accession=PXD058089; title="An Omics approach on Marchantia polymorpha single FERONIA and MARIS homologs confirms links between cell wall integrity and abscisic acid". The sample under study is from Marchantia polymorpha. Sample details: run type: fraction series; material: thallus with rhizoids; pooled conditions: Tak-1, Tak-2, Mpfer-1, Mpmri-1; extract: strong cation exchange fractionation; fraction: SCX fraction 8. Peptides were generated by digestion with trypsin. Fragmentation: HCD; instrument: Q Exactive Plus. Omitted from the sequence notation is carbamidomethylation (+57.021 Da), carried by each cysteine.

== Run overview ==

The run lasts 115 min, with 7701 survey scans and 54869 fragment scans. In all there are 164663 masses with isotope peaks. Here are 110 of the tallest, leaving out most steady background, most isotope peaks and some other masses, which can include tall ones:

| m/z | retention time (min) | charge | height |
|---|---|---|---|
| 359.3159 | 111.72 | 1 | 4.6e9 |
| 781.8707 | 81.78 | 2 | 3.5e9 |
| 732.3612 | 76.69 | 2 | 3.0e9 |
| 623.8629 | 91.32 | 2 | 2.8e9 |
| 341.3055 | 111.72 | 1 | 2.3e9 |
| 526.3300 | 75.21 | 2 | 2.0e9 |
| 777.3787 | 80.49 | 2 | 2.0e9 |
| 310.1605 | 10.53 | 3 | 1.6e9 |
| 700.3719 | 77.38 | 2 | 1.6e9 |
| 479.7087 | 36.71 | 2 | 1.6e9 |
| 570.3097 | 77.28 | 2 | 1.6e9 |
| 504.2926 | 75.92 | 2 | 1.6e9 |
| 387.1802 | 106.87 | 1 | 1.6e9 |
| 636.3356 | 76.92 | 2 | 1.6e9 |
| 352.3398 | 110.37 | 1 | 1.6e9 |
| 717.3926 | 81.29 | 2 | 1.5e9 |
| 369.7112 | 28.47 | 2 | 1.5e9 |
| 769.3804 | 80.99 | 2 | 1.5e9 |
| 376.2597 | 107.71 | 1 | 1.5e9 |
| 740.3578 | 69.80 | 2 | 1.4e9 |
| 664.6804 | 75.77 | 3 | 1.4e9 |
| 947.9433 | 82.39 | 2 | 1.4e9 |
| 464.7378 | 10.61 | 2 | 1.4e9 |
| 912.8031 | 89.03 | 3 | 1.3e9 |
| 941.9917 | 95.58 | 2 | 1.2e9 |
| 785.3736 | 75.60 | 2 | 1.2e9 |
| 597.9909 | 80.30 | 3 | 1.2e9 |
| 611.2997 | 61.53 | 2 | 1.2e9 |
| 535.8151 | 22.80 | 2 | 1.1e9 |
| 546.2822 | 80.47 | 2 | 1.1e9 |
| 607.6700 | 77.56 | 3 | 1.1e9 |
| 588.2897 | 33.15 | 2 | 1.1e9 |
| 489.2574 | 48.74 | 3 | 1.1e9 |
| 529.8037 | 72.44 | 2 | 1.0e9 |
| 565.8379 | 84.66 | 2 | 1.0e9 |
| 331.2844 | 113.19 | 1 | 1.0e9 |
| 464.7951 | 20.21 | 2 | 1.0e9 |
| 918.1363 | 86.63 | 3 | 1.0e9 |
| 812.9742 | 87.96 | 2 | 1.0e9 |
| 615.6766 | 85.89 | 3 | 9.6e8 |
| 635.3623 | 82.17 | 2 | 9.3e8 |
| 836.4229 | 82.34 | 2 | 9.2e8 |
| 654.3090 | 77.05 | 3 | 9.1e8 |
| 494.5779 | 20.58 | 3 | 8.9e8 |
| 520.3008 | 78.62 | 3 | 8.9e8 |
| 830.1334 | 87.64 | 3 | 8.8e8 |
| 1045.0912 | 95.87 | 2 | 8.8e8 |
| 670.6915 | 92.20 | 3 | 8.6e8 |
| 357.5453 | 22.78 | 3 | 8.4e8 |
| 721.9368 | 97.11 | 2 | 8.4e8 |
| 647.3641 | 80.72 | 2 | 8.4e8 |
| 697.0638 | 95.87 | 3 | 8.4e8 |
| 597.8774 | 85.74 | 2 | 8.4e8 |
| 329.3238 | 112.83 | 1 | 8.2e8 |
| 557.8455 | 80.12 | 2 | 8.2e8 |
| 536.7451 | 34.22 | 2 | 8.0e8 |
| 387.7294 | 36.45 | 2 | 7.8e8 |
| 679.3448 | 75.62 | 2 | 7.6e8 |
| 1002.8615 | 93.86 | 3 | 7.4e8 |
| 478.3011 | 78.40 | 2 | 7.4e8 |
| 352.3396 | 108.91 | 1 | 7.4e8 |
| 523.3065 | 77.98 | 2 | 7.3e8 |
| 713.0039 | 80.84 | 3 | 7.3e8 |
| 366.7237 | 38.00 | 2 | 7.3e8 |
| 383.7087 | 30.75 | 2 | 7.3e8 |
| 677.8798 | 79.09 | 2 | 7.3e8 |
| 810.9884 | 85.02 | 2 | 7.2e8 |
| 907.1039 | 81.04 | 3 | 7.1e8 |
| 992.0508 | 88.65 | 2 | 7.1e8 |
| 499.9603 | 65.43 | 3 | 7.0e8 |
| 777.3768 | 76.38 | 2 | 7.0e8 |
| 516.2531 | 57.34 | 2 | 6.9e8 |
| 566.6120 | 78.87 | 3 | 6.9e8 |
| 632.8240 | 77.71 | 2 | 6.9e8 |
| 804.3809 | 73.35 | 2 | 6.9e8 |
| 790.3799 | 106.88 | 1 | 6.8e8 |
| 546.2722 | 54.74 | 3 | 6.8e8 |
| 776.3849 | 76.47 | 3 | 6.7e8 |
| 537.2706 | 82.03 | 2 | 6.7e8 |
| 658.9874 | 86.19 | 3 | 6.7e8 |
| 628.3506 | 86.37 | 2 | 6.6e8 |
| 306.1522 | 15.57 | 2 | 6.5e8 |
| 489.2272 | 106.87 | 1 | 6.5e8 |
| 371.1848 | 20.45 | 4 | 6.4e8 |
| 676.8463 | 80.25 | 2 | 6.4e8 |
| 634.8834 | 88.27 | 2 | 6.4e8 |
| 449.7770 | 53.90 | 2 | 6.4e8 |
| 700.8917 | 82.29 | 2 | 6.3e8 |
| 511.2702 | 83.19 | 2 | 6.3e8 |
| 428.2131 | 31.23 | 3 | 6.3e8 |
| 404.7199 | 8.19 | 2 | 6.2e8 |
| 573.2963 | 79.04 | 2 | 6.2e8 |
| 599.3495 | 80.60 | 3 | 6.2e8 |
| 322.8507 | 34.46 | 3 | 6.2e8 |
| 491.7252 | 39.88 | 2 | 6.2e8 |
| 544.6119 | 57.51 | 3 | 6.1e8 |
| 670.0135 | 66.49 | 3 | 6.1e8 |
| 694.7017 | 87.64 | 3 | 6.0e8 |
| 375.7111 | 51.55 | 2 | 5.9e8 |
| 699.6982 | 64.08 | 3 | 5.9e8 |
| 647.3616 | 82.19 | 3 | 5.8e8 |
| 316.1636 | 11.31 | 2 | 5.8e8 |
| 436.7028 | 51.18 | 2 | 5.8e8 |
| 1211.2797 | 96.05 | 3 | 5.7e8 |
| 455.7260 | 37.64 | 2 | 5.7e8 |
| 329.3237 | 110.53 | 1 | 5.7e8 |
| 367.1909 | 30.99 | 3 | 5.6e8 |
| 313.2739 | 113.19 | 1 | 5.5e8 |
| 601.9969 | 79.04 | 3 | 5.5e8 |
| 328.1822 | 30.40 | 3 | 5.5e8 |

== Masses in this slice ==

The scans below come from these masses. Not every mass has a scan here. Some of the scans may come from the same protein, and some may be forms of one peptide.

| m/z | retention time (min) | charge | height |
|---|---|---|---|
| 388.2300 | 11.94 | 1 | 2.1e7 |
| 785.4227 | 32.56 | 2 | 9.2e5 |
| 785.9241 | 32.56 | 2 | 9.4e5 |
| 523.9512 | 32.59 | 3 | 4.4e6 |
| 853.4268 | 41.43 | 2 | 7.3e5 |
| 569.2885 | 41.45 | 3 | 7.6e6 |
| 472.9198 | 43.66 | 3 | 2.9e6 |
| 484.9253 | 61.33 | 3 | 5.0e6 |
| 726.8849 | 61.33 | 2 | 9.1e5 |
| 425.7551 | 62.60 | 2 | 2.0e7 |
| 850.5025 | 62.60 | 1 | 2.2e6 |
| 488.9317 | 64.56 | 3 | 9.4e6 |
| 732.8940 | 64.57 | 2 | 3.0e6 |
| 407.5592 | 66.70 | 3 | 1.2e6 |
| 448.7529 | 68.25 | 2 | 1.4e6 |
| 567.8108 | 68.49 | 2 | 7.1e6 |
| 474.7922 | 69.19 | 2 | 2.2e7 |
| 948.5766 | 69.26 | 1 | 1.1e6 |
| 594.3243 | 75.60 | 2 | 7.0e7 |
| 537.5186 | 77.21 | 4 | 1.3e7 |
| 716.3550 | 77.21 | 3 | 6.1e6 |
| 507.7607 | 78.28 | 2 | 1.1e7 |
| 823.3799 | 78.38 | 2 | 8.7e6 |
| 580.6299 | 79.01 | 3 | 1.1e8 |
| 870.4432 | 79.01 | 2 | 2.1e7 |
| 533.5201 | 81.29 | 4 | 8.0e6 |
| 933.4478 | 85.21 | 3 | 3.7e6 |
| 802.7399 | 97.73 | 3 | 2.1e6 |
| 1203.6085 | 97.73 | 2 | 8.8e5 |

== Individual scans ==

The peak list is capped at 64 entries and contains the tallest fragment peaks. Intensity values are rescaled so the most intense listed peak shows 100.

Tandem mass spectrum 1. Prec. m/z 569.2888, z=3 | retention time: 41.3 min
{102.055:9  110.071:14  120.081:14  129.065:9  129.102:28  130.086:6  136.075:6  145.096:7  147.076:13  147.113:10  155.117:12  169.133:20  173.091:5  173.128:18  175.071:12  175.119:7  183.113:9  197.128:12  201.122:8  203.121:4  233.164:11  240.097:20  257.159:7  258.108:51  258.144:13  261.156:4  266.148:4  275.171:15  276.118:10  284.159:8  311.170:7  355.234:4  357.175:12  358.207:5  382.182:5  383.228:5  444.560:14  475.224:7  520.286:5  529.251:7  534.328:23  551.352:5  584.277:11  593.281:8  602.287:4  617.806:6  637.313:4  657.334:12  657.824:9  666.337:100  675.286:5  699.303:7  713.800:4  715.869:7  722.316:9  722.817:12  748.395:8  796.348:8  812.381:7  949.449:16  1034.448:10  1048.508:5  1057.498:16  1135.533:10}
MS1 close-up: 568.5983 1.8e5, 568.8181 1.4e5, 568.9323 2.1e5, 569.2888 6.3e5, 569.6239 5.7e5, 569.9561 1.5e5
Interpretation: SSTVPVSVHLDHGDQK (0.99)
Protein: L-threonate dehydrogenase (AXG93_4888s1040, A0A176VKK1)
Fragment assignments:
m/z 147.11: y1 +K
m/z 275.17: y2 +Q
m/z 584.28: y5 +HGD
m/z 699.30: y6 +D
m/z 812.38: y7 +L
m/z 949.45: y8 +H
m/z 475.22: y8^2+
m/z 1048.51: y9 +V
m/z 1135.53: y10 +S
m/z 617.81: y11^2+ +V
m/z 666.34: y12^2+ +P
m/z 715.87: y13^2+ +V
m/z 175.07: b2 +SS
m/z 276.12: b3 +T
m/z 129.10: y1-H2O
m/z 130.09: y1-NH3
m/z 257.16: y2-H2O
m/z 258.14: y2-NH3
m/z 657.33: y12-H2O^2+
m/z 657.82: y12-NH3^2+
m/z 258.11: b3-H2O
m/z 357.18: b4-H2O
m/z 147.08: a2
m/z 169.13: VP-CO internal
m/z 173.13: TV-CO internal
m/z 183.11: TV-H2O internal
m/z 197.13: VP internal
m/z 201.12: TV internal
m/z 266.15: PVS-H2O internal
m/z 284.16: PVS internal
m/z 383.23: VPVS internal
m/z 520.29: PVSVH internal
m/z 110.07: immonium H

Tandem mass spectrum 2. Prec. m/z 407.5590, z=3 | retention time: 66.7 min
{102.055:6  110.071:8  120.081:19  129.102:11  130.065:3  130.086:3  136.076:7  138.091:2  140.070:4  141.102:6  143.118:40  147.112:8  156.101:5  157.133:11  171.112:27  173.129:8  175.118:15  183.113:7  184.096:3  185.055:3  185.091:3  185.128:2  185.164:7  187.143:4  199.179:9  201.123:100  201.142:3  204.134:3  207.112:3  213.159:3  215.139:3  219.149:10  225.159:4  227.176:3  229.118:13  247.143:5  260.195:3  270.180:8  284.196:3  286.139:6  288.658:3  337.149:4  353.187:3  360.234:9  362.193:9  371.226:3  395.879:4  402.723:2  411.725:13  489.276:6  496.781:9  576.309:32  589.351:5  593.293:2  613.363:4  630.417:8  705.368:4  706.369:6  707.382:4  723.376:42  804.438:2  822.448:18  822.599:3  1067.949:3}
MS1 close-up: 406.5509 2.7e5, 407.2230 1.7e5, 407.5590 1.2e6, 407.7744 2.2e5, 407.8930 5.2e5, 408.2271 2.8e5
Interpretation: DLGIVFSEGKR (0.99)
Protein: L-threonate dehydrogenase (AXG93_4888s1040, A0A176VKK1)
Fragment assignments:
m/z 175.12: y1 +R
m/z 360.23: y3 +GK
m/z 489.28: y4 +E
m/z 576.31: y5 +S
m/z 288.66: y5^2+
m/z 723.38: y6 +F
m/z 362.19: y6^2+
m/z 822.45: y7 +V
m/z 411.73: y7^2+
m/z 496.78: y9^2+ +GI
m/z 229.12: b2 +DL
m/z 286.14: b3 +G
m/z 705.37: y6-H2O
m/z 353.19: y6-H2O^2+
m/z 804.44: y7-H2O
m/z 402.72: y7-H2O^2+
m/z 201.12: a2
m/z 143.12: LG-CO internal
m/z 171.11: LG internal
m/z 185.16: IV-CO internal
m/z 213.16: IV internal
m/z 219.15: VF-CO internal
m/z 247.14: VF internal
m/z 270.18: GIV internal
m/z 284.20: LGI internal
m/z 102.06: immonium E
m/z 120.08: immonium F

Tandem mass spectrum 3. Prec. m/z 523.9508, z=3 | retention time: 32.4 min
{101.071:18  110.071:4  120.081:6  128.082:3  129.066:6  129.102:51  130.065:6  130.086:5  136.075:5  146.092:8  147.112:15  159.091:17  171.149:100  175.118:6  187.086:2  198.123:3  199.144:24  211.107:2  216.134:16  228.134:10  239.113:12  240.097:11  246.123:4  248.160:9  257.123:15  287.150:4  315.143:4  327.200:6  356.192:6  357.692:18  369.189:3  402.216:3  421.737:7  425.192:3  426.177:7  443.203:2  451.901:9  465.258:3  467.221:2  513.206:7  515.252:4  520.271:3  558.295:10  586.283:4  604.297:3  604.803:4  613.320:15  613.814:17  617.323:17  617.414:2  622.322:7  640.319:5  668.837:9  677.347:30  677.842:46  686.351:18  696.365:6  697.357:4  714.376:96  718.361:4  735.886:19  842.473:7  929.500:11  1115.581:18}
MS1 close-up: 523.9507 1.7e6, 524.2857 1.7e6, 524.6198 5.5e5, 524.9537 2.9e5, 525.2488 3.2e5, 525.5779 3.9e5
Interpretation: VVQQWSKPPSNATK (0.99)
Protein: L-threonate dehydrogenase (AXG93_4888s1040, A0A176VKK1)
Fragment assignments:
m/z 147.11: y1 +K
m/z 248.16: y2 +T
m/z 520.27: y5 +SNA
m/z 617.32: y6 +P
m/z 714.38: y7 +P
m/z 357.69: y7^2+
m/z 842.47: y8 +K
m/z 421.74: y8^2+
m/z 929.50: y9 +S
m/z 465.26: y9^2+
m/z 1115.58: y10 +W
m/z 558.30: y10^2+
m/z 622.32: y11^2+ +Q
m/z 686.35: y12^2+ +Q
m/z 735.89: y13^2+ +V
m/z 199.14: b2 +VV
m/z 327.20: b3 +Q
m/z 129.10: y1-H2O
m/z 130.09: y1-NH3
m/z 696.37: y7-H2O
m/z 613.32: y11-H2O^2+
m/z 613.81: y11-NH3^2+
m/z 677.35: y12-H2O^2+
m/z 677.84: y12-NH3^2+
m/z 171.15: a2
m/z 198.12: SK-H2O internal
m/z 216.13: SK internal
m/z 228.13: VQ internal
m/z 257.12: QQ internal
m/z 287.15: QW-CO internal
m/z 315.14: QW internal
m/z 356.19: VQQ internal
m/z 443.20: QQW internal
m/z 467.22: PPSNA internal
m/z 101.07: immonium Q
m/z 159.09: immonium W

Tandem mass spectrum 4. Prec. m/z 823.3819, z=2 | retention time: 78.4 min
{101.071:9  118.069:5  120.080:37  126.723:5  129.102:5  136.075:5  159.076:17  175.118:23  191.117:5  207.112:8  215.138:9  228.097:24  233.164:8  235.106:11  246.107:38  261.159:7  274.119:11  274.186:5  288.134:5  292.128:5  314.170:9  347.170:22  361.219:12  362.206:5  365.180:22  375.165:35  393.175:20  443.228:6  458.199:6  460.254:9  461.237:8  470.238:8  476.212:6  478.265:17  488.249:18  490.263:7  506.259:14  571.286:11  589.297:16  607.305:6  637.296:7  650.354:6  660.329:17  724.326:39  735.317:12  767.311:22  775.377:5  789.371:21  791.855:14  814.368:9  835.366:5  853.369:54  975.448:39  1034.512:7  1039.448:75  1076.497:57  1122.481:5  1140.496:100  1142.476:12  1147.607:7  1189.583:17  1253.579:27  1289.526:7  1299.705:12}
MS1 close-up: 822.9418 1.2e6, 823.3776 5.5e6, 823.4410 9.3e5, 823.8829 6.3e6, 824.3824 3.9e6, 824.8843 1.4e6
Interpretation: TGSFLTWESM[+15.9949]ESVR (0.99)
Protein: Isopropylmalate dehydrogenase-like domain-containing protein (AXG93_4689s1040, A0A176WKP7)
Fragment assignments:
m/z 175.12: y1 +R
m/z 274.19: y2 +V
m/z 361.22: y3 +S
m/z 490.26: y4 +E
m/z 637.30: y5 +M[+15.9949]
m/z 724.33: y6 +S
m/z 853.37: y7 +E
m/z 1039.45: y8 +W
m/z 1140.50: y9 +T
m/z 1253.58: y10 +L
m/z 159.08: b2 +TG
m/z 246.11: b3 +S
m/z 393.18: b4 +F
m/z 506.26: b5 +L
m/z 607.31: b6 +T
m/z 660.33: y6-CH4SO
m/z 789.37: y7-CH4SO
m/z 835.37: y7-H2O
m/z 975.45: y8-CH4SO
m/z 1076.50: y9-CH4SO
m/z 1122.48: y9-H2O
m/z 1189.58: y10-CH4SO
m/z 228.10: b3-H2O
m/z 375.17: b4-H2O
m/z 488.25: b5-H2O
m/z 589.30: b6-H2O
m/z 775.38: b7-H2O
m/z 365.18: a4
m/z 478.27: a5
m/z 814.37: p-H2O^2+
m/z 207.11: SF-CO internal
m/z 215.14: LT internal
m/z 233.16: FL-CO internal
m/z 235.11: SF internal
m/z 261.16: FL internal
m/z 274.12: GSF-H2O internal
m/z 288.13: TW internal
m/z 292.13: GSF internal
m/z 362.21: FLT internal
m/z 120.08: immonium F

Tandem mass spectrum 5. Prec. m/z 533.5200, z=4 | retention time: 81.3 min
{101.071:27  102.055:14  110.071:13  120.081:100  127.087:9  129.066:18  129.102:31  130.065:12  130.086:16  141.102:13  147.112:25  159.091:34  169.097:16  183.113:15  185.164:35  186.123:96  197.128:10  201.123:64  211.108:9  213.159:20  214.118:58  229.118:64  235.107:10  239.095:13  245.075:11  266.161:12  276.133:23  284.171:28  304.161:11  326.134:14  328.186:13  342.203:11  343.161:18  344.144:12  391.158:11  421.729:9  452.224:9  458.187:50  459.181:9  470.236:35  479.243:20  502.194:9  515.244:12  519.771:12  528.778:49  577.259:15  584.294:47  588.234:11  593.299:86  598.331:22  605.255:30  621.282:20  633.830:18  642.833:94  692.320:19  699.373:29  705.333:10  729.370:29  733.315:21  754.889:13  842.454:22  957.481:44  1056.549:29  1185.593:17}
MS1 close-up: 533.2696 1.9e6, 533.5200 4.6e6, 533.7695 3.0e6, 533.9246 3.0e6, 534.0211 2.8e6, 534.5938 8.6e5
Interpretation: NVEDFQIVEVDLMKGEHK picked at isotope +1 (0.99)
Protein: glutathione transferase (AXG93_2035s1010, A0A176VP78)
Fragment assignments:
m/z 147.11: y1 +K
m/z 284.17: y2 +H
m/z 470.24: y4 +GE
m/z 598.33: y5 +K
m/z 729.37: y6 +M
m/z 842.45: y7 +L
m/z 421.73: y7^2+
m/z 957.48: y8 +D
m/z 479.24: y8^2+
m/z 1056.55: y9 +V
m/z 528.78: y9^2+
m/z 1185.59: y10 +E
m/z 593.30: y10^2+
m/z 642.83: y11^2+ +V
m/z 699.37: y12^2+ +I
m/z 214.12: b2 +NV
m/z 343.16: b3 +E
m/z 458.19: b4 +D
m/z 605.26: b5 +F
m/z 733.32: b6 +Q
m/z 129.10: y1-H2O
m/z 130.09: y1-NH3
m/z 266.16: y2-H2O
m/z 452.22: y4-H2O
m/z 519.77: y9-H2O^2+
m/z 584.29: y10-H2O^2+
m/z 633.83: y11-H2O^2+
m/z 754.89: y13-NH3^2+
m/z 326.13: b3-NH3
m/z 588.23: b5-NH3
m/z 186.12: a2
m/z 577.26: a5
m/z 185.16: IV-CO internal
m/z 201.12: VE-CO internal
m/z 211.11: VE-H2O internal
m/z 213.16: IV internal
m/z 229.12: VE internal
m/z 245.08: ED internal
m/z 276.13: FQ internal
m/z 328.19: VEV internal
m/z 342.20: IVE internal
m/z 344.14: VED internal
m/z 391.16: DFQ internal
m/z 101.07: immonium Q
m/z 102.06: immonium E
m/z 110.07: immonium H
m/z 120.08: immonium F

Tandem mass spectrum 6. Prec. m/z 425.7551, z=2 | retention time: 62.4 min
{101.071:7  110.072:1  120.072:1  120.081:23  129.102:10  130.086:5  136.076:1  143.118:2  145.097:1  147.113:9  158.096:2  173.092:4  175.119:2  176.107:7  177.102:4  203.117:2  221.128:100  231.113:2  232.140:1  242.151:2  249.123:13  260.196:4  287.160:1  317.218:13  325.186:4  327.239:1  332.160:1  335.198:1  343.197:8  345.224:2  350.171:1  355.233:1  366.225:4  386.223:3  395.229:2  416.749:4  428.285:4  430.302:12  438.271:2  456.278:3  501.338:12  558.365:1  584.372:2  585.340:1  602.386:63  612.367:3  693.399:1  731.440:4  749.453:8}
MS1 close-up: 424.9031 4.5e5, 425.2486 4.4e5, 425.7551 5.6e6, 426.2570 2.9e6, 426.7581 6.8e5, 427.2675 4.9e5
Interpretation: TFTALGLK (0.99)
Protein: Ribosomal protein L7/L12 C-terminal domain-containing protein (AXG93_638s1270, A0A176W557)
Fragment assignments:
m/z 147.11: y1 +K
m/z 260.20: y2 +L
m/z 317.22: y3 +G
m/z 430.30: y4 +L
m/z 501.34: y5 +A
m/z 602.39: y6 +T
m/z 749.45: y7 +F
m/z 249.12: b2 +TF
m/z 350.17: b3 +T
m/z 129.10: y1-H2O
m/z 130.09: y1-NH3
m/z 584.37: y6-H2O
m/z 731.44: y7-H2O
m/z 366.23: y7-H2O^2+
m/z 231.11: b2-H2O
m/z 332.16: b3-H2O
m/z 221.13: a2
m/z 416.75: p-H2O^2+
m/z 145.10: TA-CO internal
m/z 173.09: TA internal
m/z 242.15: ALG internal
m/z 343.20: TALG internal
m/z 355.23: ALGL internal
m/z 120.08: immonium F

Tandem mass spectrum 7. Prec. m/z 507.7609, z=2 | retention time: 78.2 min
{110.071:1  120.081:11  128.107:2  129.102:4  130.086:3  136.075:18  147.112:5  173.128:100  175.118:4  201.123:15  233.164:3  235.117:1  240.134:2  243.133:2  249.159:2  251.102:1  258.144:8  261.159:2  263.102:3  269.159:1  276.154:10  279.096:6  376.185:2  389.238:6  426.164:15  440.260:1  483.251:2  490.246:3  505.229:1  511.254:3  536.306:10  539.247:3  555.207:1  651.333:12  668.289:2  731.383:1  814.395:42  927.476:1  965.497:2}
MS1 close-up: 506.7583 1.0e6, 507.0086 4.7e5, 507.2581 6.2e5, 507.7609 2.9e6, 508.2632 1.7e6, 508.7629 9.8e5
Interpretation: SLYDFIEK (0.99)
Protein: L-threonate dehydrogenase (AXG93_4888s1040, A0A176VKK1)
Fragment assignments:
m/z 147.11: y1 +K
m/z 276.15: y2 +E
m/z 389.24: y3 +I
m/z 536.31: y4 +F
m/z 651.33: y5 +D
m/z 814.40: y6 +Y
m/z 927.48: y7 +L
m/z 201.12: b2 +SL
m/z 129.10: y1-H2O
m/z 130.09: y1-NH3
m/z 258.14: y2-H2O
m/z 173.13: a2
m/z 233.16: FI-CO internal
m/z 243.13: IE internal
m/z 251.10: YD-CO internal
m/z 261.16: FI internal
m/z 263.10: DF internal
m/z 279.10: YD internal
m/z 376.19: DFI internal
m/z 426.16: YDF internal
m/z 505.23: DFIE internal
m/z 539.25: LYDF internal
m/z 120.08: immonium F
m/z 136.08: immonium Y

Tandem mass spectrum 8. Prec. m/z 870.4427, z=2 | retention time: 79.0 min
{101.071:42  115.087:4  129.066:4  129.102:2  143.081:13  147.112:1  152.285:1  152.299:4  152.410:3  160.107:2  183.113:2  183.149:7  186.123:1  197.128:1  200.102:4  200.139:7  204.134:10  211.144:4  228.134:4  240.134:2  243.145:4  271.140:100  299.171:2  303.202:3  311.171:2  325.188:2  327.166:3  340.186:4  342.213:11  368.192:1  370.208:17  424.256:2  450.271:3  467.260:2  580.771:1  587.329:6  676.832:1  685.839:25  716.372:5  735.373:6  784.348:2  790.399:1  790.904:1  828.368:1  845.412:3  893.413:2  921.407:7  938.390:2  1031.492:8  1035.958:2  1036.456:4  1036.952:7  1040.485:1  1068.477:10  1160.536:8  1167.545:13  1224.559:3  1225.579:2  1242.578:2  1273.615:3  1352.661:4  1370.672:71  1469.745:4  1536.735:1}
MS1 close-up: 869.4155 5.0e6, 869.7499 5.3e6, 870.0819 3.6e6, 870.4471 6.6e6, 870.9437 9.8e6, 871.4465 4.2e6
Interpretation: AAQVPIEWEEHFVGK (0.99)
Protein: Isopropylmalate dehydrogenase-like domain-containing protein (AXG93_4689s1040, A0A176WKP7)
Fragment assignments:
m/z 147.11: y1 +K
m/z 204.13: y2 +G
m/z 303.20: y3 +V
m/z 450.27: y4 +F
m/z 587.33: y5 +H
m/z 716.37: y6 +E
m/z 845.41: y7 +E
m/z 1031.49: y8 +W
m/z 1160.54: y9 +E
m/z 580.77: y9^2+
m/z 1273.62: y10 +I
m/z 1370.67: y11 +P
m/z 685.84: y11^2+
m/z 1469.75: y12 +V
m/z 735.37: y12^2+
m/z 143.08: b2 +AA
m/z 271.14: b3 +Q
m/z 370.21: b4 +V
m/z 467.26: b5 +P
m/z 1536.74: b13
m/z 129.10: y1-H2O
m/z 186.12: y2-H2O
m/z 1352.66: y11-H2O
m/z 676.83: y11-H2O^2+
m/z 790.40: y13-H2O^2+
m/z 115.09: a2
m/z 243.15: a3
m/z 342.21: a4
m/z 183.15: PI-CO internal
m/z 197.13: VP internal
m/z 200.10: AQ internal
m/z 200.14: QV-CO internal
m/z 211.14: PI internal
m/z 228.13: QV internal
m/z 299.17: AQV internal
m/z 325.19: QVP internal
m/z 340.19: PIE internal
m/z 784.35: PIEWEE internal
m/z 101.07: immonium Q
m/z 790.90: y13-H2O^2+ iso1

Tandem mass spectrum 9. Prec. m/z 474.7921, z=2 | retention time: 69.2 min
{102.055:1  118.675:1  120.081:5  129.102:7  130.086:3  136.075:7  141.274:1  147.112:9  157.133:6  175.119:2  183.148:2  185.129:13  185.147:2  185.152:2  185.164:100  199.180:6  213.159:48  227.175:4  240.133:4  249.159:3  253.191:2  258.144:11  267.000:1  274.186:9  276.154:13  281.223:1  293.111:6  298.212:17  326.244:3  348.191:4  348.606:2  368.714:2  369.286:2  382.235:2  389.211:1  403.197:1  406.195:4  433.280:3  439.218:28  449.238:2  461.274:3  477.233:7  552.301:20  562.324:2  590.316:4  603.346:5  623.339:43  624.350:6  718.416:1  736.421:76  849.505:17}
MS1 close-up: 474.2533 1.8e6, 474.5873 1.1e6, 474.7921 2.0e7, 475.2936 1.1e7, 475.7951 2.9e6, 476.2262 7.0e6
Interpretation: VLIALYEK (0.99)
Protein: glutathione transferase (AXG93_2035s1010, A0A176VP78)
Fragment assignments:
m/z 147.11: y1 +K
m/z 276.15: y2 +E
m/z 439.22: y3 +Y
m/z 552.30: y4 +L
m/z 623.34: y5 +A
m/z 736.42: y6 +I
m/z 368.71: y6^2+
m/z 849.51: y7 +L
m/z 213.16: b2 +VL
m/z 326.24: b3 +I
m/z 129.10: y1-H2O
m/z 130.09: y1-NH3
m/z 258.14: y2-H2O
m/z 718.42: y6-H2O
m/z 185.16: a2
m/z 157.13: IA-CO internal
m/z 185.13: IA internal
m/z 199.18: LI-CO internal
m/z 227.18: LI internal
m/z 293.11: YE internal
m/z 298.21: LIA internal
m/z 348.19: ALY internal
m/z 406.20: LYE internal
m/z 461.27: IALY internal
m/z 477.23: ALYE internal
m/z 102.06: immonium E
m/z 136.08: immonium Y

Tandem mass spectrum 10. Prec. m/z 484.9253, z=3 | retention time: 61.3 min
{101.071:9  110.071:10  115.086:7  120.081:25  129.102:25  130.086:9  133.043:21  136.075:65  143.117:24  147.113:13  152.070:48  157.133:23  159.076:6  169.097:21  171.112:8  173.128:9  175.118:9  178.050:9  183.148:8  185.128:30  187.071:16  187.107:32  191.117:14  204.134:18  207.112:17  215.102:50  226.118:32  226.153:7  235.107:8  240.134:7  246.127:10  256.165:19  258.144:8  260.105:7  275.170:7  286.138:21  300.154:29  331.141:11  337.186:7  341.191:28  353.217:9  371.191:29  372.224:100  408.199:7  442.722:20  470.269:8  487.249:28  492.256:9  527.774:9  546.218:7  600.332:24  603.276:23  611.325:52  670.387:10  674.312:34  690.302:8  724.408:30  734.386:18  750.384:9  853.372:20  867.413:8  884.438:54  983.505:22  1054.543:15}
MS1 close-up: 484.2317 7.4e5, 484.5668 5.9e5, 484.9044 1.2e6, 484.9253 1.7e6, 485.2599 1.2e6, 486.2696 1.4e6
Interpretation: VDALAVCIGNVHGK (0.99)
Protein: L-threonate dehydrogenase (AXG93_4888s1040, A0A176VKK1)
Fragment assignments:
m/z 147.11: y1 +K
m/z 204.13: y2 +G
m/z 341.19: y3 +H
m/z 611.33: y6 +GNV
m/z 724.41: y7 +I
m/z 884.44: y8 +C
m/z 442.72: y8^2+
m/z 983.51: y9 +V
m/z 492.26: y9^2+
m/z 1054.54: y10 +A
m/z 527.77: y10^2+
m/z 215.10: b2 +VD
m/z 286.14: b3 +A
m/z 129.10: y1-H2O
m/z 130.09: y1-NH3
m/z 867.41: y8-NH3
m/z 187.11: a2
m/z 258.14: a3
m/z 256.17: ALA internal
m/z 300.15: DAL internal
m/z 331.14: AVC internal
m/z 371.19: DALA internal
m/z 408.20: GNVH internal
m/z 110.07: immonium H
m/z 133.04: immonium C(cam)

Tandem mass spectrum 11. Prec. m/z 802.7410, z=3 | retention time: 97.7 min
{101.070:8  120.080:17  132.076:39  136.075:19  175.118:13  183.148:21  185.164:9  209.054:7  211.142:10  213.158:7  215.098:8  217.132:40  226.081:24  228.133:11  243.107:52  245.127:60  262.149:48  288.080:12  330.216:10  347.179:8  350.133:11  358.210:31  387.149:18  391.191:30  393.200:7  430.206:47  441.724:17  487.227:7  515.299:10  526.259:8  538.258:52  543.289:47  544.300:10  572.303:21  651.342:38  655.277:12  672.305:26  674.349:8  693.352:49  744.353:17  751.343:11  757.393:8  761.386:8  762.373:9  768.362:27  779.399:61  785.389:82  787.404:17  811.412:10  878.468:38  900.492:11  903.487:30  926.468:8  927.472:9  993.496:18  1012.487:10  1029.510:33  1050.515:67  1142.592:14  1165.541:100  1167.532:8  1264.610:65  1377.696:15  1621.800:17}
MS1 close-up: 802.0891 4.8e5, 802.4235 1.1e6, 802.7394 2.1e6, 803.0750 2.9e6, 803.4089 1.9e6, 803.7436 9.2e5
Interpretation: NQPFGQIPFIVDGDVQLFESR (0.99)
Protein: glutathione transferase (AXG93_2035s1010, A0A176VP78)
Fragment assignments:
m/z 175.12: y1 +R
m/z 262.15: y2 +S
m/z 391.19: y3 +E
m/z 538.26: y4 +F
m/z 651.34: y5 +L
m/z 779.40: y6 +Q
m/z 878.47: y7 +V
m/z 993.50: y8 +D
m/z 1050.52: y9 +G
m/z 1165.54: y10 +D
m/z 1264.61: y11 +V
m/z 1377.70: y12 +I
m/z 1621.80: y14 +PF
m/z 811.41: y14^2+
m/z 243.11: b2 +NQ
m/z 487.23: b4 +PF
m/z 672.31: b6 +GQ
m/z 785.39: b7 +I
m/z 1029.51: b9 +PF
m/z 1142.59: b10 +I
m/z 761.39: y6-H2O
m/z 762.37: y6-NH3
m/z 226.08: b2-NH3
m/z 655.28: b6-NH3
m/z 768.36: b7-NH3
m/z 1012.49: b9-NH3
m/z 757.39: a7
m/z 183.15: IP-CO internal
m/z 185.16: IV-CO internal
m/z 211.14: IP internal
m/z 213.16: IV internal
m/z 217.13: PF-CO internal
m/z 228.13: VQ internal
m/z 245.13: PF internal
m/z 288.08: DGD internal
m/z 358.21: IPF internal
m/z 387.15: VDGD internal
m/z 430.21: QPFG internal
m/z 543.29: PFGQI internal
m/z 572.30: PFIVD internal
m/z 101.07: immonium Q
m/z 120.08: immonium F

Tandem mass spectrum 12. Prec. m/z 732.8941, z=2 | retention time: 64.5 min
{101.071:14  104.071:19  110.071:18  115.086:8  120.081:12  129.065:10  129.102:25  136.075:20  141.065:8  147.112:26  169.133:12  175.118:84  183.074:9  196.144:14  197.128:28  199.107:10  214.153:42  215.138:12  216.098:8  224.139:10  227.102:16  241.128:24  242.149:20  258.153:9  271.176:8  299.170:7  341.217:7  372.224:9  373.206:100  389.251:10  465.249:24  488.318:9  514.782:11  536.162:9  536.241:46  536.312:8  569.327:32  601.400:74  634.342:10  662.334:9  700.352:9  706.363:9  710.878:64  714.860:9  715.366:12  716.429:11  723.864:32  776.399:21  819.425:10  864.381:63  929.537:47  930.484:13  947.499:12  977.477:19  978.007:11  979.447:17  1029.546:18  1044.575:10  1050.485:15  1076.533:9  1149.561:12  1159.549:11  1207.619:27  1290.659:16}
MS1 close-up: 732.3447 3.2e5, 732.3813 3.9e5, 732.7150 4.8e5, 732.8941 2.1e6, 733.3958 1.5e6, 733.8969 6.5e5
Interpretation: TRYDNVDLVTIR (0.99)
Protein: Isopropylmalate dehydrogenase-like domain-containing protein (AXG93_4689s1040, A0A176WKP7)
Fragment assignments:
m/z 175.12: y1 +R
m/z 389.25: y3 +TI
m/z 488.32: y4 +V
m/z 601.40: y5 +L
m/z 716.43: y6 +D
m/z 929.54: y8 +NV
m/z 1044.58: y9 +D
m/z 1207.62: y10 +Y
m/z 258.15: b2 +TR
m/z 536.24: b4 +YD
m/z 864.38: b7 +NVD
m/z 977.48: b8 +L
m/z 1076.53: b9 +V
m/z 1290.66: b11 +TI
m/z 271.18: y2-NH3
m/z 372.22: y3-NH3
m/z 241.13: b2-NH3
m/z 136.08: immonium Y

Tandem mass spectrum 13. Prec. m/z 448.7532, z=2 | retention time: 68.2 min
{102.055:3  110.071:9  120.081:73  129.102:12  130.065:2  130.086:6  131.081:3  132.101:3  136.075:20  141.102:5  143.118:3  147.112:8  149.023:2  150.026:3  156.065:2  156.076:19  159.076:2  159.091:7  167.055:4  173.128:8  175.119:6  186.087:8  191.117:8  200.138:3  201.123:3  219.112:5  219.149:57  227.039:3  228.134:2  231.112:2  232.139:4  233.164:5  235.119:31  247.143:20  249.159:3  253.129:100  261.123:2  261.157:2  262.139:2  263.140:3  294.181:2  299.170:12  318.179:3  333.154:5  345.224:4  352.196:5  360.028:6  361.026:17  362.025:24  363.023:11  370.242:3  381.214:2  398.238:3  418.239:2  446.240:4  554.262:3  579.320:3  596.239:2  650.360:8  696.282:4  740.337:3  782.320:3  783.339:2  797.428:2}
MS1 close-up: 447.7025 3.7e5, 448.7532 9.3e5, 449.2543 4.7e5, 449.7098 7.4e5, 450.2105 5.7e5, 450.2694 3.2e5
Interpretation: VFANLVPH (0.98)
Protein: L-threonate dehydrogenase (AXG93_4888s1040, A0A176VKK1)
Fragment assignments:
m/z 156.08: y1 +H
m/z 253.13: y2 +P
m/z 352.20: y3 +V
m/z 579.32: y5 +NL
m/z 650.36: y6 +A
m/z 797.43: y7 +F
m/z 247.14: b2 +VF
m/z 318.18: b3 +A
m/z 235.12: y2-H2O
m/z 219.15: a2
m/z 186.09: AN internal
m/z 191.12: FA-CO internal
m/z 200.14: NL-CO internal
m/z 219.11: FA internal
m/z 228.13: NL internal
m/z 299.17: ANL internal
m/z 333.15: FAN internal
m/z 398.24: ANLV internal
m/z 446.24: FANL internal
m/z 110.07: immonium H
m/z 120.08: immonium F

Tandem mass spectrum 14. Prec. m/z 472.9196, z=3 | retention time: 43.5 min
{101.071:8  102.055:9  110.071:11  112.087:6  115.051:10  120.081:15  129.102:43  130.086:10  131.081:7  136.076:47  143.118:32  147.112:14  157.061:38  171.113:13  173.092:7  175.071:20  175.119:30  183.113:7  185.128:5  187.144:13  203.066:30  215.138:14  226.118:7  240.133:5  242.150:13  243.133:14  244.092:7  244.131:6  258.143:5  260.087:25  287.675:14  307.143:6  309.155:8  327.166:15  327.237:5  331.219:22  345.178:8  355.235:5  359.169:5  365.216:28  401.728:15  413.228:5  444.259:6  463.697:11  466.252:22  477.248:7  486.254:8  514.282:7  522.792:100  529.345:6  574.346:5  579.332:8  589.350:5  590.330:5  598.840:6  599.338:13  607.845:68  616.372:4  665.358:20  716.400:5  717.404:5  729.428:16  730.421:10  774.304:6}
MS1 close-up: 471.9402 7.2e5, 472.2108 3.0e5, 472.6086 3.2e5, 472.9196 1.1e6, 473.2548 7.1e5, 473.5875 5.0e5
Interpretation: SDGILELDKDRR (0.99)
Protein: Hflx-type G domain-containing protein (AXG93_500s1000, A0A176WRM1)
Fragment assignments:
m/z 175.12: y1 +R
m/z 331.22: y2 +R
m/z 574.35: y4 +KD
m/z 287.68: y4^2+
m/z 401.73: y6^2+ +LD
m/z 466.25: y7^2+ +E
m/z 522.79: y8^2+ +L
m/z 579.33: y9^2+ +I
m/z 607.85: y10^2+ +G
m/z 665.36: y11^2+ +D
m/z 203.07: b2 +SD
m/z 260.09: b3 +G
m/z 486.25: b5 +IL
m/z 514.28: y8-NH3^2+
m/z 598.84: y10-H2O^2+
m/z 599.34: y10-NH3^2+
m/z 477.25: b9-H2O^2+
m/z 175.07: a2
m/z 143.12: GI-CO internal
m/z 171.11: GI internal
m/z 215.14: LE-CO internal
m/z 243.13: LE internal
m/z 102.06: immonium E
m/z 112.09: immonium R-NH3

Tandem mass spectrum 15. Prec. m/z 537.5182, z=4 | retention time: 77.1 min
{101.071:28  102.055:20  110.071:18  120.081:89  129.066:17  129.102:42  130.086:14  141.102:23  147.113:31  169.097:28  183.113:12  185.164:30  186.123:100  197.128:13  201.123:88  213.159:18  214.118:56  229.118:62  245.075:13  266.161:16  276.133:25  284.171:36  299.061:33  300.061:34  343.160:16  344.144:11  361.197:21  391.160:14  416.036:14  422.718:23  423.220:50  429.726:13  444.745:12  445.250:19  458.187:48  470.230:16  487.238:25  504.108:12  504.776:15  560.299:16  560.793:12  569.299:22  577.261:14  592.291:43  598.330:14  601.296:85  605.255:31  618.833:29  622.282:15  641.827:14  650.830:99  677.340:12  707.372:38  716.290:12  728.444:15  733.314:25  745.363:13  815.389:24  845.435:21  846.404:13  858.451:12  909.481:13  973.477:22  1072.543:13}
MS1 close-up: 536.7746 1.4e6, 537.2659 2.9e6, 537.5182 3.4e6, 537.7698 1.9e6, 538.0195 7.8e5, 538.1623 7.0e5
Interpretation: NVEDFQIVEVDLM[+15.9949]KGEHK picked at isotope +1 (0.99)
Protein: glutathione transferase (AXG93_2035s1010, A0A176VP78)
Fragment assignments:
m/z 147.11: y1 +K
m/z 284.17: y2 +H
m/z 470.23: y4 +GE
m/z 598.33: y5 +K
m/z 745.36: y6 +M[+15.9949]
m/z 858.45: y7 +L
m/z 429.73: y7^2+
m/z 973.48: y8 +D
m/z 487.24: y8^2+
m/z 1072.54: y9 +V
m/z 601.30: y10^2+ +E
m/z 650.83: y11^2+ +V
m/z 707.37: y12^2+ +I
m/z 214.12: b2 +NV
m/z 343.16: b3 +E
m/z 458.19: b4 +D
m/z 605.26: b5 +F
m/z 733.31: b6 +Q
m/z 846.40: b7 +I
m/z 129.10: y1-H2O
m/z 130.09: y1-NH3
m/z 266.16: y2-H2O
m/z 909.48: y8-CH4SO
m/z 569.30: y10-CH4SO^2+
m/z 592.29: y10-H2O^2+
m/z 618.83: y11-CH4SO^2+
m/z 641.83: y11-H2O^2+
m/z 716.29: b6-NH3
m/z 186.12: a2
m/z 577.26: a5
m/z 185.16: IV-CO internal
m/z 201.12: VE-CO internal
m/z 213.16: IV internal
m/z 229.12: VE internal
m/z 245.08: ED internal
m/z 276.13: FQ internal
m/z 344.14: VED internal
m/z 391.16: DFQ internal
m/z 101.07: immonium Q
m/z 102.06: immonium E
m/z 110.07: immonium H
m/z 120.08: immonium F

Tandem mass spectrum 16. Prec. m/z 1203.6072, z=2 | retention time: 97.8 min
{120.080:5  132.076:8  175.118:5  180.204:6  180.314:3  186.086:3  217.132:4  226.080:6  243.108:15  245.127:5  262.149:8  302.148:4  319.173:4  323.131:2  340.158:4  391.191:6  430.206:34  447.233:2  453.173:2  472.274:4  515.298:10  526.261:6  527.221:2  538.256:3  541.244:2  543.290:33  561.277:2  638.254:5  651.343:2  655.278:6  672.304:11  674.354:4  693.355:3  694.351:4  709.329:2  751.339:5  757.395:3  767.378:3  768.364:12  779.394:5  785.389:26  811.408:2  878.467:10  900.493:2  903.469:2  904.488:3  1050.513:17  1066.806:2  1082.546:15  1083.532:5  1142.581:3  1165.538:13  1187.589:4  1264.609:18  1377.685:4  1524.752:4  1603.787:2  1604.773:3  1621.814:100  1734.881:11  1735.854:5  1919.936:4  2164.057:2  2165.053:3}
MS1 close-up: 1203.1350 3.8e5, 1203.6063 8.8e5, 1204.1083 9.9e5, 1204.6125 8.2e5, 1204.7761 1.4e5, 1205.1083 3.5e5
The same neutral mass as scan 11, in a different charge state and at about the same time. Shared peaks include scan 11's y6, y7, y9, y10, y11, y12, y14 and y14^2+.
Interpretation: NQPFGQIPFIVDGDVQLFESR (0.99)
Protein: glutathione transferase (AXG93_2035s1010, A0A176VP78)
Fragment assignments:
m/z 175.12: y1 +R
m/z 262.15: y2 +S
m/z 391.19: y3 +E
m/z 538.26: y4 +F
m/z 651.34: y5 +L
m/z 779.39: y6 +Q
m/z 878.47: y7 +V
m/z 1050.51: y9 +GD
m/z 1165.54: y10 +D
m/z 1264.61: y11 +V
m/z 1377.69: y12 +I
m/z 1524.75: y13 +F
m/z 1621.81: y14 +P
m/z 811.41: y14^2+
m/z 1734.88: y15 +I
m/z 2164.06: y19
m/z 1082.55: y19^2+
m/z 243.11: b2 +NQ
m/z 340.16: b3 +P
m/z 672.30: b6 +FGQ
m/z 785.39: b7 +I
m/z 1142.58: b10 +PFI
m/z 245.13: y2-NH3
m/z 1603.79: y14-H2O
m/z 1604.77: y14-NH3
m/z 226.08: b2-NH3
m/z 323.13: b3-NH3
m/z 527.22: b5-NH3
m/z 655.28: b6-NH3
m/z 767.38: b7-H2O
m/z 768.36: b7-NH3
m/z 757.40: a7
m/z 186.09: GQ internal
m/z 302.15: PFG internal
m/z 430.21: QPFG internal
m/z 543.29: PFGQI internal
m/z 120.08: immonium F
m/z 2165.05: y19 iso1

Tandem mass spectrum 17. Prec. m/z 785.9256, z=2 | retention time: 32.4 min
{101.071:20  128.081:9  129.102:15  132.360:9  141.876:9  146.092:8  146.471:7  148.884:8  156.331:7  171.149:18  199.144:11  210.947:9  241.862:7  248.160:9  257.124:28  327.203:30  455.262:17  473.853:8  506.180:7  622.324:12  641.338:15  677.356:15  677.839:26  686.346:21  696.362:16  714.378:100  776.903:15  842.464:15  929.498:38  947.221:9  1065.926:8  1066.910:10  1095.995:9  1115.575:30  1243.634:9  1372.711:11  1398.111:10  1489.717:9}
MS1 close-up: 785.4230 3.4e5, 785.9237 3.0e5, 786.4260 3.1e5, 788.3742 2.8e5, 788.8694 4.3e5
Interpretation: VVQQWSKPPSNATK picked at isotope +1 (0.99)
Protein: L-threonate dehydrogenase (AXG93_4888s1040, A0A176VKK1)
Fragment assignments:
m/z 248.16: y2 +TK
m/z 714.38: y7
m/z 842.46: y8 +K
m/z 929.50: y9 +S
m/z 1115.58: y10 +W
m/z 1243.63: y11 +Q
m/z 622.32: y11^2+
m/z 686.35: y12^2+ +Q
m/z 199.14: b2 +VV
m/z 327.20: b3 +Q
m/z 455.26: b4 +Q
m/z 641.34: b5 +W
m/z 129.10: y1-H2O
m/z 696.36: y7-H2O
m/z 677.36: y12-H2O^2+
m/z 677.84: y12-NH3^2+
m/z 171.15: a2
m/z 776.90: p-NH3^2+
m/z 257.12: QQ internal
m/z 101.07: immonium Q

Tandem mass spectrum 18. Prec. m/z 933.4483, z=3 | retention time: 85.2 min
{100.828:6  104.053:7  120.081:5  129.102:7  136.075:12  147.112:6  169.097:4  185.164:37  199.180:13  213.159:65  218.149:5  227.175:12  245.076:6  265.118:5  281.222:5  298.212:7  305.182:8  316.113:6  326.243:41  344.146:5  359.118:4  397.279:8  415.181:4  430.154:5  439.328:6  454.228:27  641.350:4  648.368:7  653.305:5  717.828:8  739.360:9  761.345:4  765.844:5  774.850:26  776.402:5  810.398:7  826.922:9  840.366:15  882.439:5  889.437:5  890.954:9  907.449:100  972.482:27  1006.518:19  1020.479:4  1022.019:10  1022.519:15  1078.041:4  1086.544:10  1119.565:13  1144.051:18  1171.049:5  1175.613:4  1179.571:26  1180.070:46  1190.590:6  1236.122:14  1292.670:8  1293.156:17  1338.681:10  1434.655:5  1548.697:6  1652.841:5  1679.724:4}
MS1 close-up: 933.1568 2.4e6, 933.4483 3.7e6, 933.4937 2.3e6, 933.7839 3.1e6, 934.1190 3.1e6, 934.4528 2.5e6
Interpretation: YTINDIHYVADENMLVPAGSTEFAK (0.99)
Protein: L-threonate dehydrogenase (AXG93_4888s1040, A0A176VKK1)
Fragment assignments:
m/z 147.11: y1 +K
m/z 218.15: y2 +A
m/z 739.36: y7
m/z 810.40: y8 +A
m/z 907.45: y9 +P
m/z 454.23: y9^2+
m/z 1006.52: y10 +V
m/z 265.12: b2 +YT
m/z 1020.48: b8
m/z 1190.59: b10 +VA
m/z 653.31: b11^2+ +D
m/z 1434.66: b12 +E
m/z 717.83: b12^2+
m/z 1548.70: b13 +N
m/z 774.85: b13^2+
m/z 1679.72: b14 +M
m/z 840.37: b14^2+
m/z 129.10: y1-H2O
m/z 889.44: y9-H2O
m/z 765.84: b13-H2O^2+
m/z 316.11: ADE internal
m/z 359.12: DEN internal
m/z 415.18: VADE internal
m/z 430.15: ADEN internal
m/z 104.05: immonium M
m/z 120.08: immonium F
m/z 136.08: immonium Y
Probably co-isolated: LVLLADEVYQTNVYQDQRPFVSAK (3+), giving b2 213.16, y3 305.18, b3 326.24, b4 439.33, y6 648.37, y10 1175.61, y11 1338.68, y14 1652.84

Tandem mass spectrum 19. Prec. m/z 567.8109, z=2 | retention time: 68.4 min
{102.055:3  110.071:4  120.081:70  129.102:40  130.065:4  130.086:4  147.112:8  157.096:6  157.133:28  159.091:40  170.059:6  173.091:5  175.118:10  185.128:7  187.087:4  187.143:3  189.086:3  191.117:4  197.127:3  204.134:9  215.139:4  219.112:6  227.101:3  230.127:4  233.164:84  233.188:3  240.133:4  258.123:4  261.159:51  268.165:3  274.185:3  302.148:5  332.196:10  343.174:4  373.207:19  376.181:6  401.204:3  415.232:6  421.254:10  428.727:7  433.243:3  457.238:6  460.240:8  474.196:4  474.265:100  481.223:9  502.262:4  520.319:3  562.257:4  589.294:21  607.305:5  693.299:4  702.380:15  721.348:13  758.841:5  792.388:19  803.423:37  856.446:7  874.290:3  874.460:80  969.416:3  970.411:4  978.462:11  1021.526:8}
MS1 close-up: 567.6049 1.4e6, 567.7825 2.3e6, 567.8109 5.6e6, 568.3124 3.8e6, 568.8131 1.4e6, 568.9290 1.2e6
Interpretation: LFATLDPTTR (0.99)
Protein: Hflx-type G domain-containing protein (AXG93_500s1000, A0A176WRM1)
Fragment assignments:
m/z 175.12: y1 +R
m/z 474.27: y4 +PTT
m/z 589.29: y5 +D
m/z 702.38: y6 +L
m/z 803.42: y7 +T
m/z 874.46: y8 +A
m/z 1021.53: y9 +F
m/z 261.16: b2 +LF
m/z 332.20: b3 +A
m/z 433.24: b4 +T
m/z 457.24: y4-NH3
m/z 343.17: y6-NH3^2+
m/z 856.45: y8-H2O
m/z 428.73: y8-H2O^2+
m/z 502.26: y9-H2O^2+
m/z 415.23: b4-H2O
m/z 233.16: a2
m/z 173.09: AT internal
m/z 187.14: TL-CO internal
m/z 191.12: FA-CO internal
m/z 197.13: TL-H2O internal
m/z 215.14: TL internal
m/z 219.11: FA internal
m/z 401.20: ATLD internal
m/z 120.08: immonium F

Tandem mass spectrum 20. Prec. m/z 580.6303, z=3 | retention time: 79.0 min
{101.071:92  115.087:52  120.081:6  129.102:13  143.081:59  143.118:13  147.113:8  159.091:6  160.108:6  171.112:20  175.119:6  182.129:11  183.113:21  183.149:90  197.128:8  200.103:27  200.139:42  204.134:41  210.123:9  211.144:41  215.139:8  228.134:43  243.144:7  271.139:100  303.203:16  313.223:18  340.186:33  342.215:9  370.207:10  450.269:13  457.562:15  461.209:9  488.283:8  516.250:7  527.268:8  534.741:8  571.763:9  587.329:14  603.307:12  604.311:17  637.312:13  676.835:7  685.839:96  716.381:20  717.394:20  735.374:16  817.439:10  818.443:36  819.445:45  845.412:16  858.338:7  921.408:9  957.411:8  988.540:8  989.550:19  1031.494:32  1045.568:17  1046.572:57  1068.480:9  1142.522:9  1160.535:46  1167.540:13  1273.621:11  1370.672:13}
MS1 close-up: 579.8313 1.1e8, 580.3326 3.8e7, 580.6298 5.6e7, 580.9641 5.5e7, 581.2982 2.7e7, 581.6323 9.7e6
Same neutral mass as scan 8, at another charge and at about the same time. Recurring here: scan 8's y5, y7, y8, y9, y10, y11, y11^2+ and y12^2+.
Interpretation: AAQVPIEWEEHFVGK (0.99)
Protein: Isopropylmalate dehydrogenase-like domain-containing protein (AXG93_4689s1040, A0A176WKP7)
Fragment assignments:
m/z 147.11: y1 +K
m/z 204.13: y2 +G
m/z 303.20: y3 +V
m/z 450.27: y4 +F
m/z 587.33: y5 +H
m/z 845.41: y7 +EE
m/z 1031.49: y8 +W
m/z 516.25: y8^2+
m/z 1160.54: y9 +E
m/z 1273.62: y10 +I
m/z 637.31: y10^2+
m/z 1370.67: y11 +P
m/z 685.84: y11^2+
m/z 735.37: y12^2+ +V
m/z 143.08: b2 +AA
m/z 271.14: b3 +Q
m/z 370.21: b4 +V
m/z 129.10: y1-H2O
m/z 1142.52: y9-H2O
m/z 571.76: y9-H2O^2+
m/z 676.84: y11-H2O^2+
m/z 115.09: a2
m/z 243.14: a3
m/z 342.22: a4
m/z 183.15: PI-CO internal
m/z 197.13: VP internal
m/z 200.10: AQ internal
m/z 211.14: PI internal
m/z 340.19: PIE internal
m/z 101.07: immonium Q
m/z 120.08: immonium F
m/z 159.09: immonium W
Probably co-isolated: IGGLTLDELAR (2+), giving b2 171.11, y1 175.12, b3 228.13, y4 488.28, y5 603.31, y7 817.44

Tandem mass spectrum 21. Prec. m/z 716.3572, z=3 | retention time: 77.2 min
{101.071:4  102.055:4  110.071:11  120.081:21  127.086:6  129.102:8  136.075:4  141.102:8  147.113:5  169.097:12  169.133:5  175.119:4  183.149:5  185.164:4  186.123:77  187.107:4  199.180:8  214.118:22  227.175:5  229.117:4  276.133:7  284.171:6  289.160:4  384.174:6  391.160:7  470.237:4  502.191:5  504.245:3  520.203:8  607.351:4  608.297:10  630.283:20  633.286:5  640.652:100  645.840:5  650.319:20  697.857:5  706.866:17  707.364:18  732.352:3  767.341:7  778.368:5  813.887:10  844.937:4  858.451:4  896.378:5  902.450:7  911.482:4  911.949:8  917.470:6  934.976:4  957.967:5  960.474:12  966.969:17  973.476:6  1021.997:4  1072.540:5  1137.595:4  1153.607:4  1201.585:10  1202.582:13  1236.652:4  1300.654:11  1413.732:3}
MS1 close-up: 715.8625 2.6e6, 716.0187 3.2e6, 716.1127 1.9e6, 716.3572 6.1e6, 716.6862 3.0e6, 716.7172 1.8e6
Interpretation: NVEDFQIVEVDLM[+15.9949]KGEHK picked at isotope +1 (0.99)
Protein: glutathione transferase (AXG93_2035s1010, A0A176VP78)
Fragment assignments:
m/z 147.11: y1 +K
m/z 284.17: y2 +H
m/z 470.24: y4 +GE
m/z 858.45: y7 +LM[+15.9949]K
m/z 973.48: y8 +D
m/z 1072.54: y9 +V
m/z 1201.59: y10 +E
m/z 1300.65: y11 +V
m/z 1413.73: y12 +I
m/z 844.94: y14^2+ +FQ
m/z 902.45: y15^2+ +D
m/z 966.97: y16^2+ +E
m/z 214.12: b2 +NV
m/z 129.10: y1-H2O
m/z 1137.60: y10-CH4SO
m/z 1236.65: y11-CH4SO
m/z 934.98: y16-CH4SO^2+
m/z 957.97: y16-H2O^2+
m/z 186.12: a2
m/z 391.16: DFQ internal
m/z 504.25: DFQI internal
m/z 520.20: EDFQ internal
m/z 101.07: immonium Q
m/z 102.06: immonium E
m/z 110.07: immonium H
m/z 120.08: immonium F
m/z 1202.58: y10 iso1

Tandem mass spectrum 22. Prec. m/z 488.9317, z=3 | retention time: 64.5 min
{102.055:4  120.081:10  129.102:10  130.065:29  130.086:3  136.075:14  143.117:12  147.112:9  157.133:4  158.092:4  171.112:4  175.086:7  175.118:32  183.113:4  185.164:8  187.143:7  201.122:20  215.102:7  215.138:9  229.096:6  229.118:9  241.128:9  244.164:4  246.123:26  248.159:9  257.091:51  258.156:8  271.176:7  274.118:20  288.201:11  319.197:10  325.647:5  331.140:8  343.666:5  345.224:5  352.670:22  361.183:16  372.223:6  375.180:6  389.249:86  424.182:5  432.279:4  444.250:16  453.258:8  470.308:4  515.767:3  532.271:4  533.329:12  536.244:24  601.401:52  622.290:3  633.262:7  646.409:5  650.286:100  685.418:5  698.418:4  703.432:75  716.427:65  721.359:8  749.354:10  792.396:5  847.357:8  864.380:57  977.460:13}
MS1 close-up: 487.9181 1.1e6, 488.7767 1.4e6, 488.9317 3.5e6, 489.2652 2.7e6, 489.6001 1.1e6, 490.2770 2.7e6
Same neutral mass as scan 12, in a different charge state and at about the same time. Recurring here: scan 12's b2, b4, b7, b8, y1, y3, y5 and y6.
Interpretation: TRYDNVDLVTIR (0.99)
Protein: Isopropylmalate dehydrogenase-like domain-containing protein (AXG93_4689s1040, A0A176WKP7)
Fragment assignments:
m/z 175.12: y1 +R
m/z 288.20: y2 +I
m/z 389.25: y3 +T
m/z 601.40: y5 +LV
m/z 716.43: y6 +D
m/z 258.16: b2 +TR
m/z 536.24: b4 +YD
m/z 650.29: b5 +N
m/z 325.65: b5^2+
m/z 749.35: b6 +V
m/z 375.18: b6^2+
m/z 864.38: b7 +D
m/z 977.46: b8 +L
m/z 158.09: y1-NH3
m/z 271.18: y2-NH3
m/z 372.22: y3-NH3
m/z 470.31: y4-H2O
m/z 698.42: y6-H2O
m/z 241.13: b2-NH3
m/z 633.26: b5-NH3
m/z 847.36: b7-NH3
m/z 424.18: b7-NH3^2+
m/z 622.29: a5
m/z 721.36: a6
m/z 183.11: VT-H2O internal
m/z 187.14: TI-CO internal
m/z 201.12: VT internal
m/z 215.10: VD internal
m/z 215.14: TI internal
m/z 229.12: DL internal
m/z 136.08: immonium Y

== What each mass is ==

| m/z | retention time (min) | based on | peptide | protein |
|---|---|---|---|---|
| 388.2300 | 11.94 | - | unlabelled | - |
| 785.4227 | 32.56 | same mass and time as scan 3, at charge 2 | VVQQWSKPPSNATK | L-threonate dehydrogenase (A0A176VKK1) |
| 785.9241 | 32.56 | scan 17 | VVQQWSKPPSNATK picked at isotope +1 | L-threonate dehydrogenase (A0A176VKK1) |
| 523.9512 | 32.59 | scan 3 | VVQQWSKPPSNATK | L-threonate dehydrogenase (A0A176VKK1) |
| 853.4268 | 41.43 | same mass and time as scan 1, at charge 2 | SSTVPVSVHLDHGDQK | L-threonate dehydrogenase (A0A176VKK1) |
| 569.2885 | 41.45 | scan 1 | SSTVPVSVHLDHGDQK | L-threonate dehydrogenase (A0A176VKK1) |
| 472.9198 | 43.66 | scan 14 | SDGILELDKDRR | Hflx-type G domain-containing protein (A0A176WRM1) |
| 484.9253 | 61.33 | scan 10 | VDALAVCIGNVHGK | L-threonate dehydrogenase (A0A176VKK1) |
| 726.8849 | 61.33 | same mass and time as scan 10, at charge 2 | VDALAVCIGNVHGK | L-threonate dehydrogenase (A0A176VKK1) |
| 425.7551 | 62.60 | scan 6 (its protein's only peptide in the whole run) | TFTALGLK | Ribosomal protein L7/L12 C-terminal domain-containing protein (A0A176W557) (rests on one peptide) |
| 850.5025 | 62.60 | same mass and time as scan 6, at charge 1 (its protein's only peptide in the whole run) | TFTALGLK | Ribosomal protein L7/L12 C-terminal domain-containing protein (A0A176W557) (rests on one peptide) |
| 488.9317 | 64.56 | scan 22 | TRYDNVDLVTIR | Isopropylmalate dehydrogenase-like domain-containing protein (A0A176WKP7) |
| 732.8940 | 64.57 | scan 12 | TRYDNVDLVTIR | Isopropylmalate dehydrogenase-like domain-containing protein (A0A176WKP7) |
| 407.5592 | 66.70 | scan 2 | DLGIVFSEGKR | L-threonate dehydrogenase (A0A176VKK1) |
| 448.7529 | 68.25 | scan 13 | VFANLVPH | L-threonate dehydrogenase (A0A176VKK1) |
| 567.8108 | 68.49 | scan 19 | LFATLDPTTR | Hflx-type G domain-containing protein (A0A176WRM1) |
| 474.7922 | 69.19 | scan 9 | VLIALYEK | glutathione transferase (A0A176VP78) |
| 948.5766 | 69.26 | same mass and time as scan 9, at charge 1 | VLIALYEK | glutathione transferase (A0A176VP78) |
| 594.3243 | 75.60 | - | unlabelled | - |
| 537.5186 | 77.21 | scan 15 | NVEDFQIVEVDLM[+15.9949]KGEHK picked at isotope +1 | glutathione transferase (A0A176VP78) |
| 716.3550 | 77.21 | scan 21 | NVEDFQIVEVDLM[+15.9949]KGEHK picked at isotope +1 | glutathione transferase (A0A176VP78) |
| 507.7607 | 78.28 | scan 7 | SLYDFIEK | L-threonate dehydrogenase (A0A176VKK1) |
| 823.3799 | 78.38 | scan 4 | TGSFLTWESM[+15.9949]ESVR | Isopropylmalate dehydrogenase-like domain-containing protein (A0A176WKP7) |
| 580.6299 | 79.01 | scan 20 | AAQVPIEWEEHFVGK | Isopropylmalate dehydrogenase-like domain-containing protein (A0A176WKP7) |
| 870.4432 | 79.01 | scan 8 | AAQVPIEWEEHFVGK | Isopropylmalate dehydrogenase-like domain-containing protein (A0A176WKP7) |
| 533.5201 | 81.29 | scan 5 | NVEDFQIVEVDLMKGEHK picked at isotope +1 | glutathione transferase (A0A176VP78) |
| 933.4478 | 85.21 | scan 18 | YTINDIHYVADENMLVPAGSTEFAK | L-threonate dehydrogenase (A0A176VKK1) |
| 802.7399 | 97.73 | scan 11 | NQPFGQIPFIVDGDVQLFESR | glutathione transferase (A0A176VP78) |
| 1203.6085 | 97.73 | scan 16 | NQPFGQIPFIVDGDVQLFESR | glutathione transferase (A0A176VP78) |

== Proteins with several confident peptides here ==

- Scans 1, 2, 3, 7, 10, 13, 17 and 18: 7 peptides of L-threonate dehydrogenase (AXG93_4888s1040, A0A176VKK1). These scans cover residues 269-276, 572-579, 611-621, 821-845, 1148-1161, 1225-1240 and 1322-1335 of its 1436 residues.
- Scans 4, 8, 12, 20 and 22: 3 peptides of Isopropylmalate dehydrogenase-like domain-containing protein (AXG93_4689s1040, A0A176WKP7). These scans cover residues 87-101, 107-120 and 166-177 of its 396 residues.
- Scans 5, 9, 11, 15, 16 and 21: 3 peptides of glutathione transferase (AXG93_2035s1010, A0A176VP78). These scans cover residues 17-42 and 49-69 of its 217 residues.
- Scans 14 and 19: 2 peptides of Hflx-type G domain-containing protein (AXG93_500s1000, A0A176WRM1). These scans cover residues 142-153 and 477-486 of its 669 residues.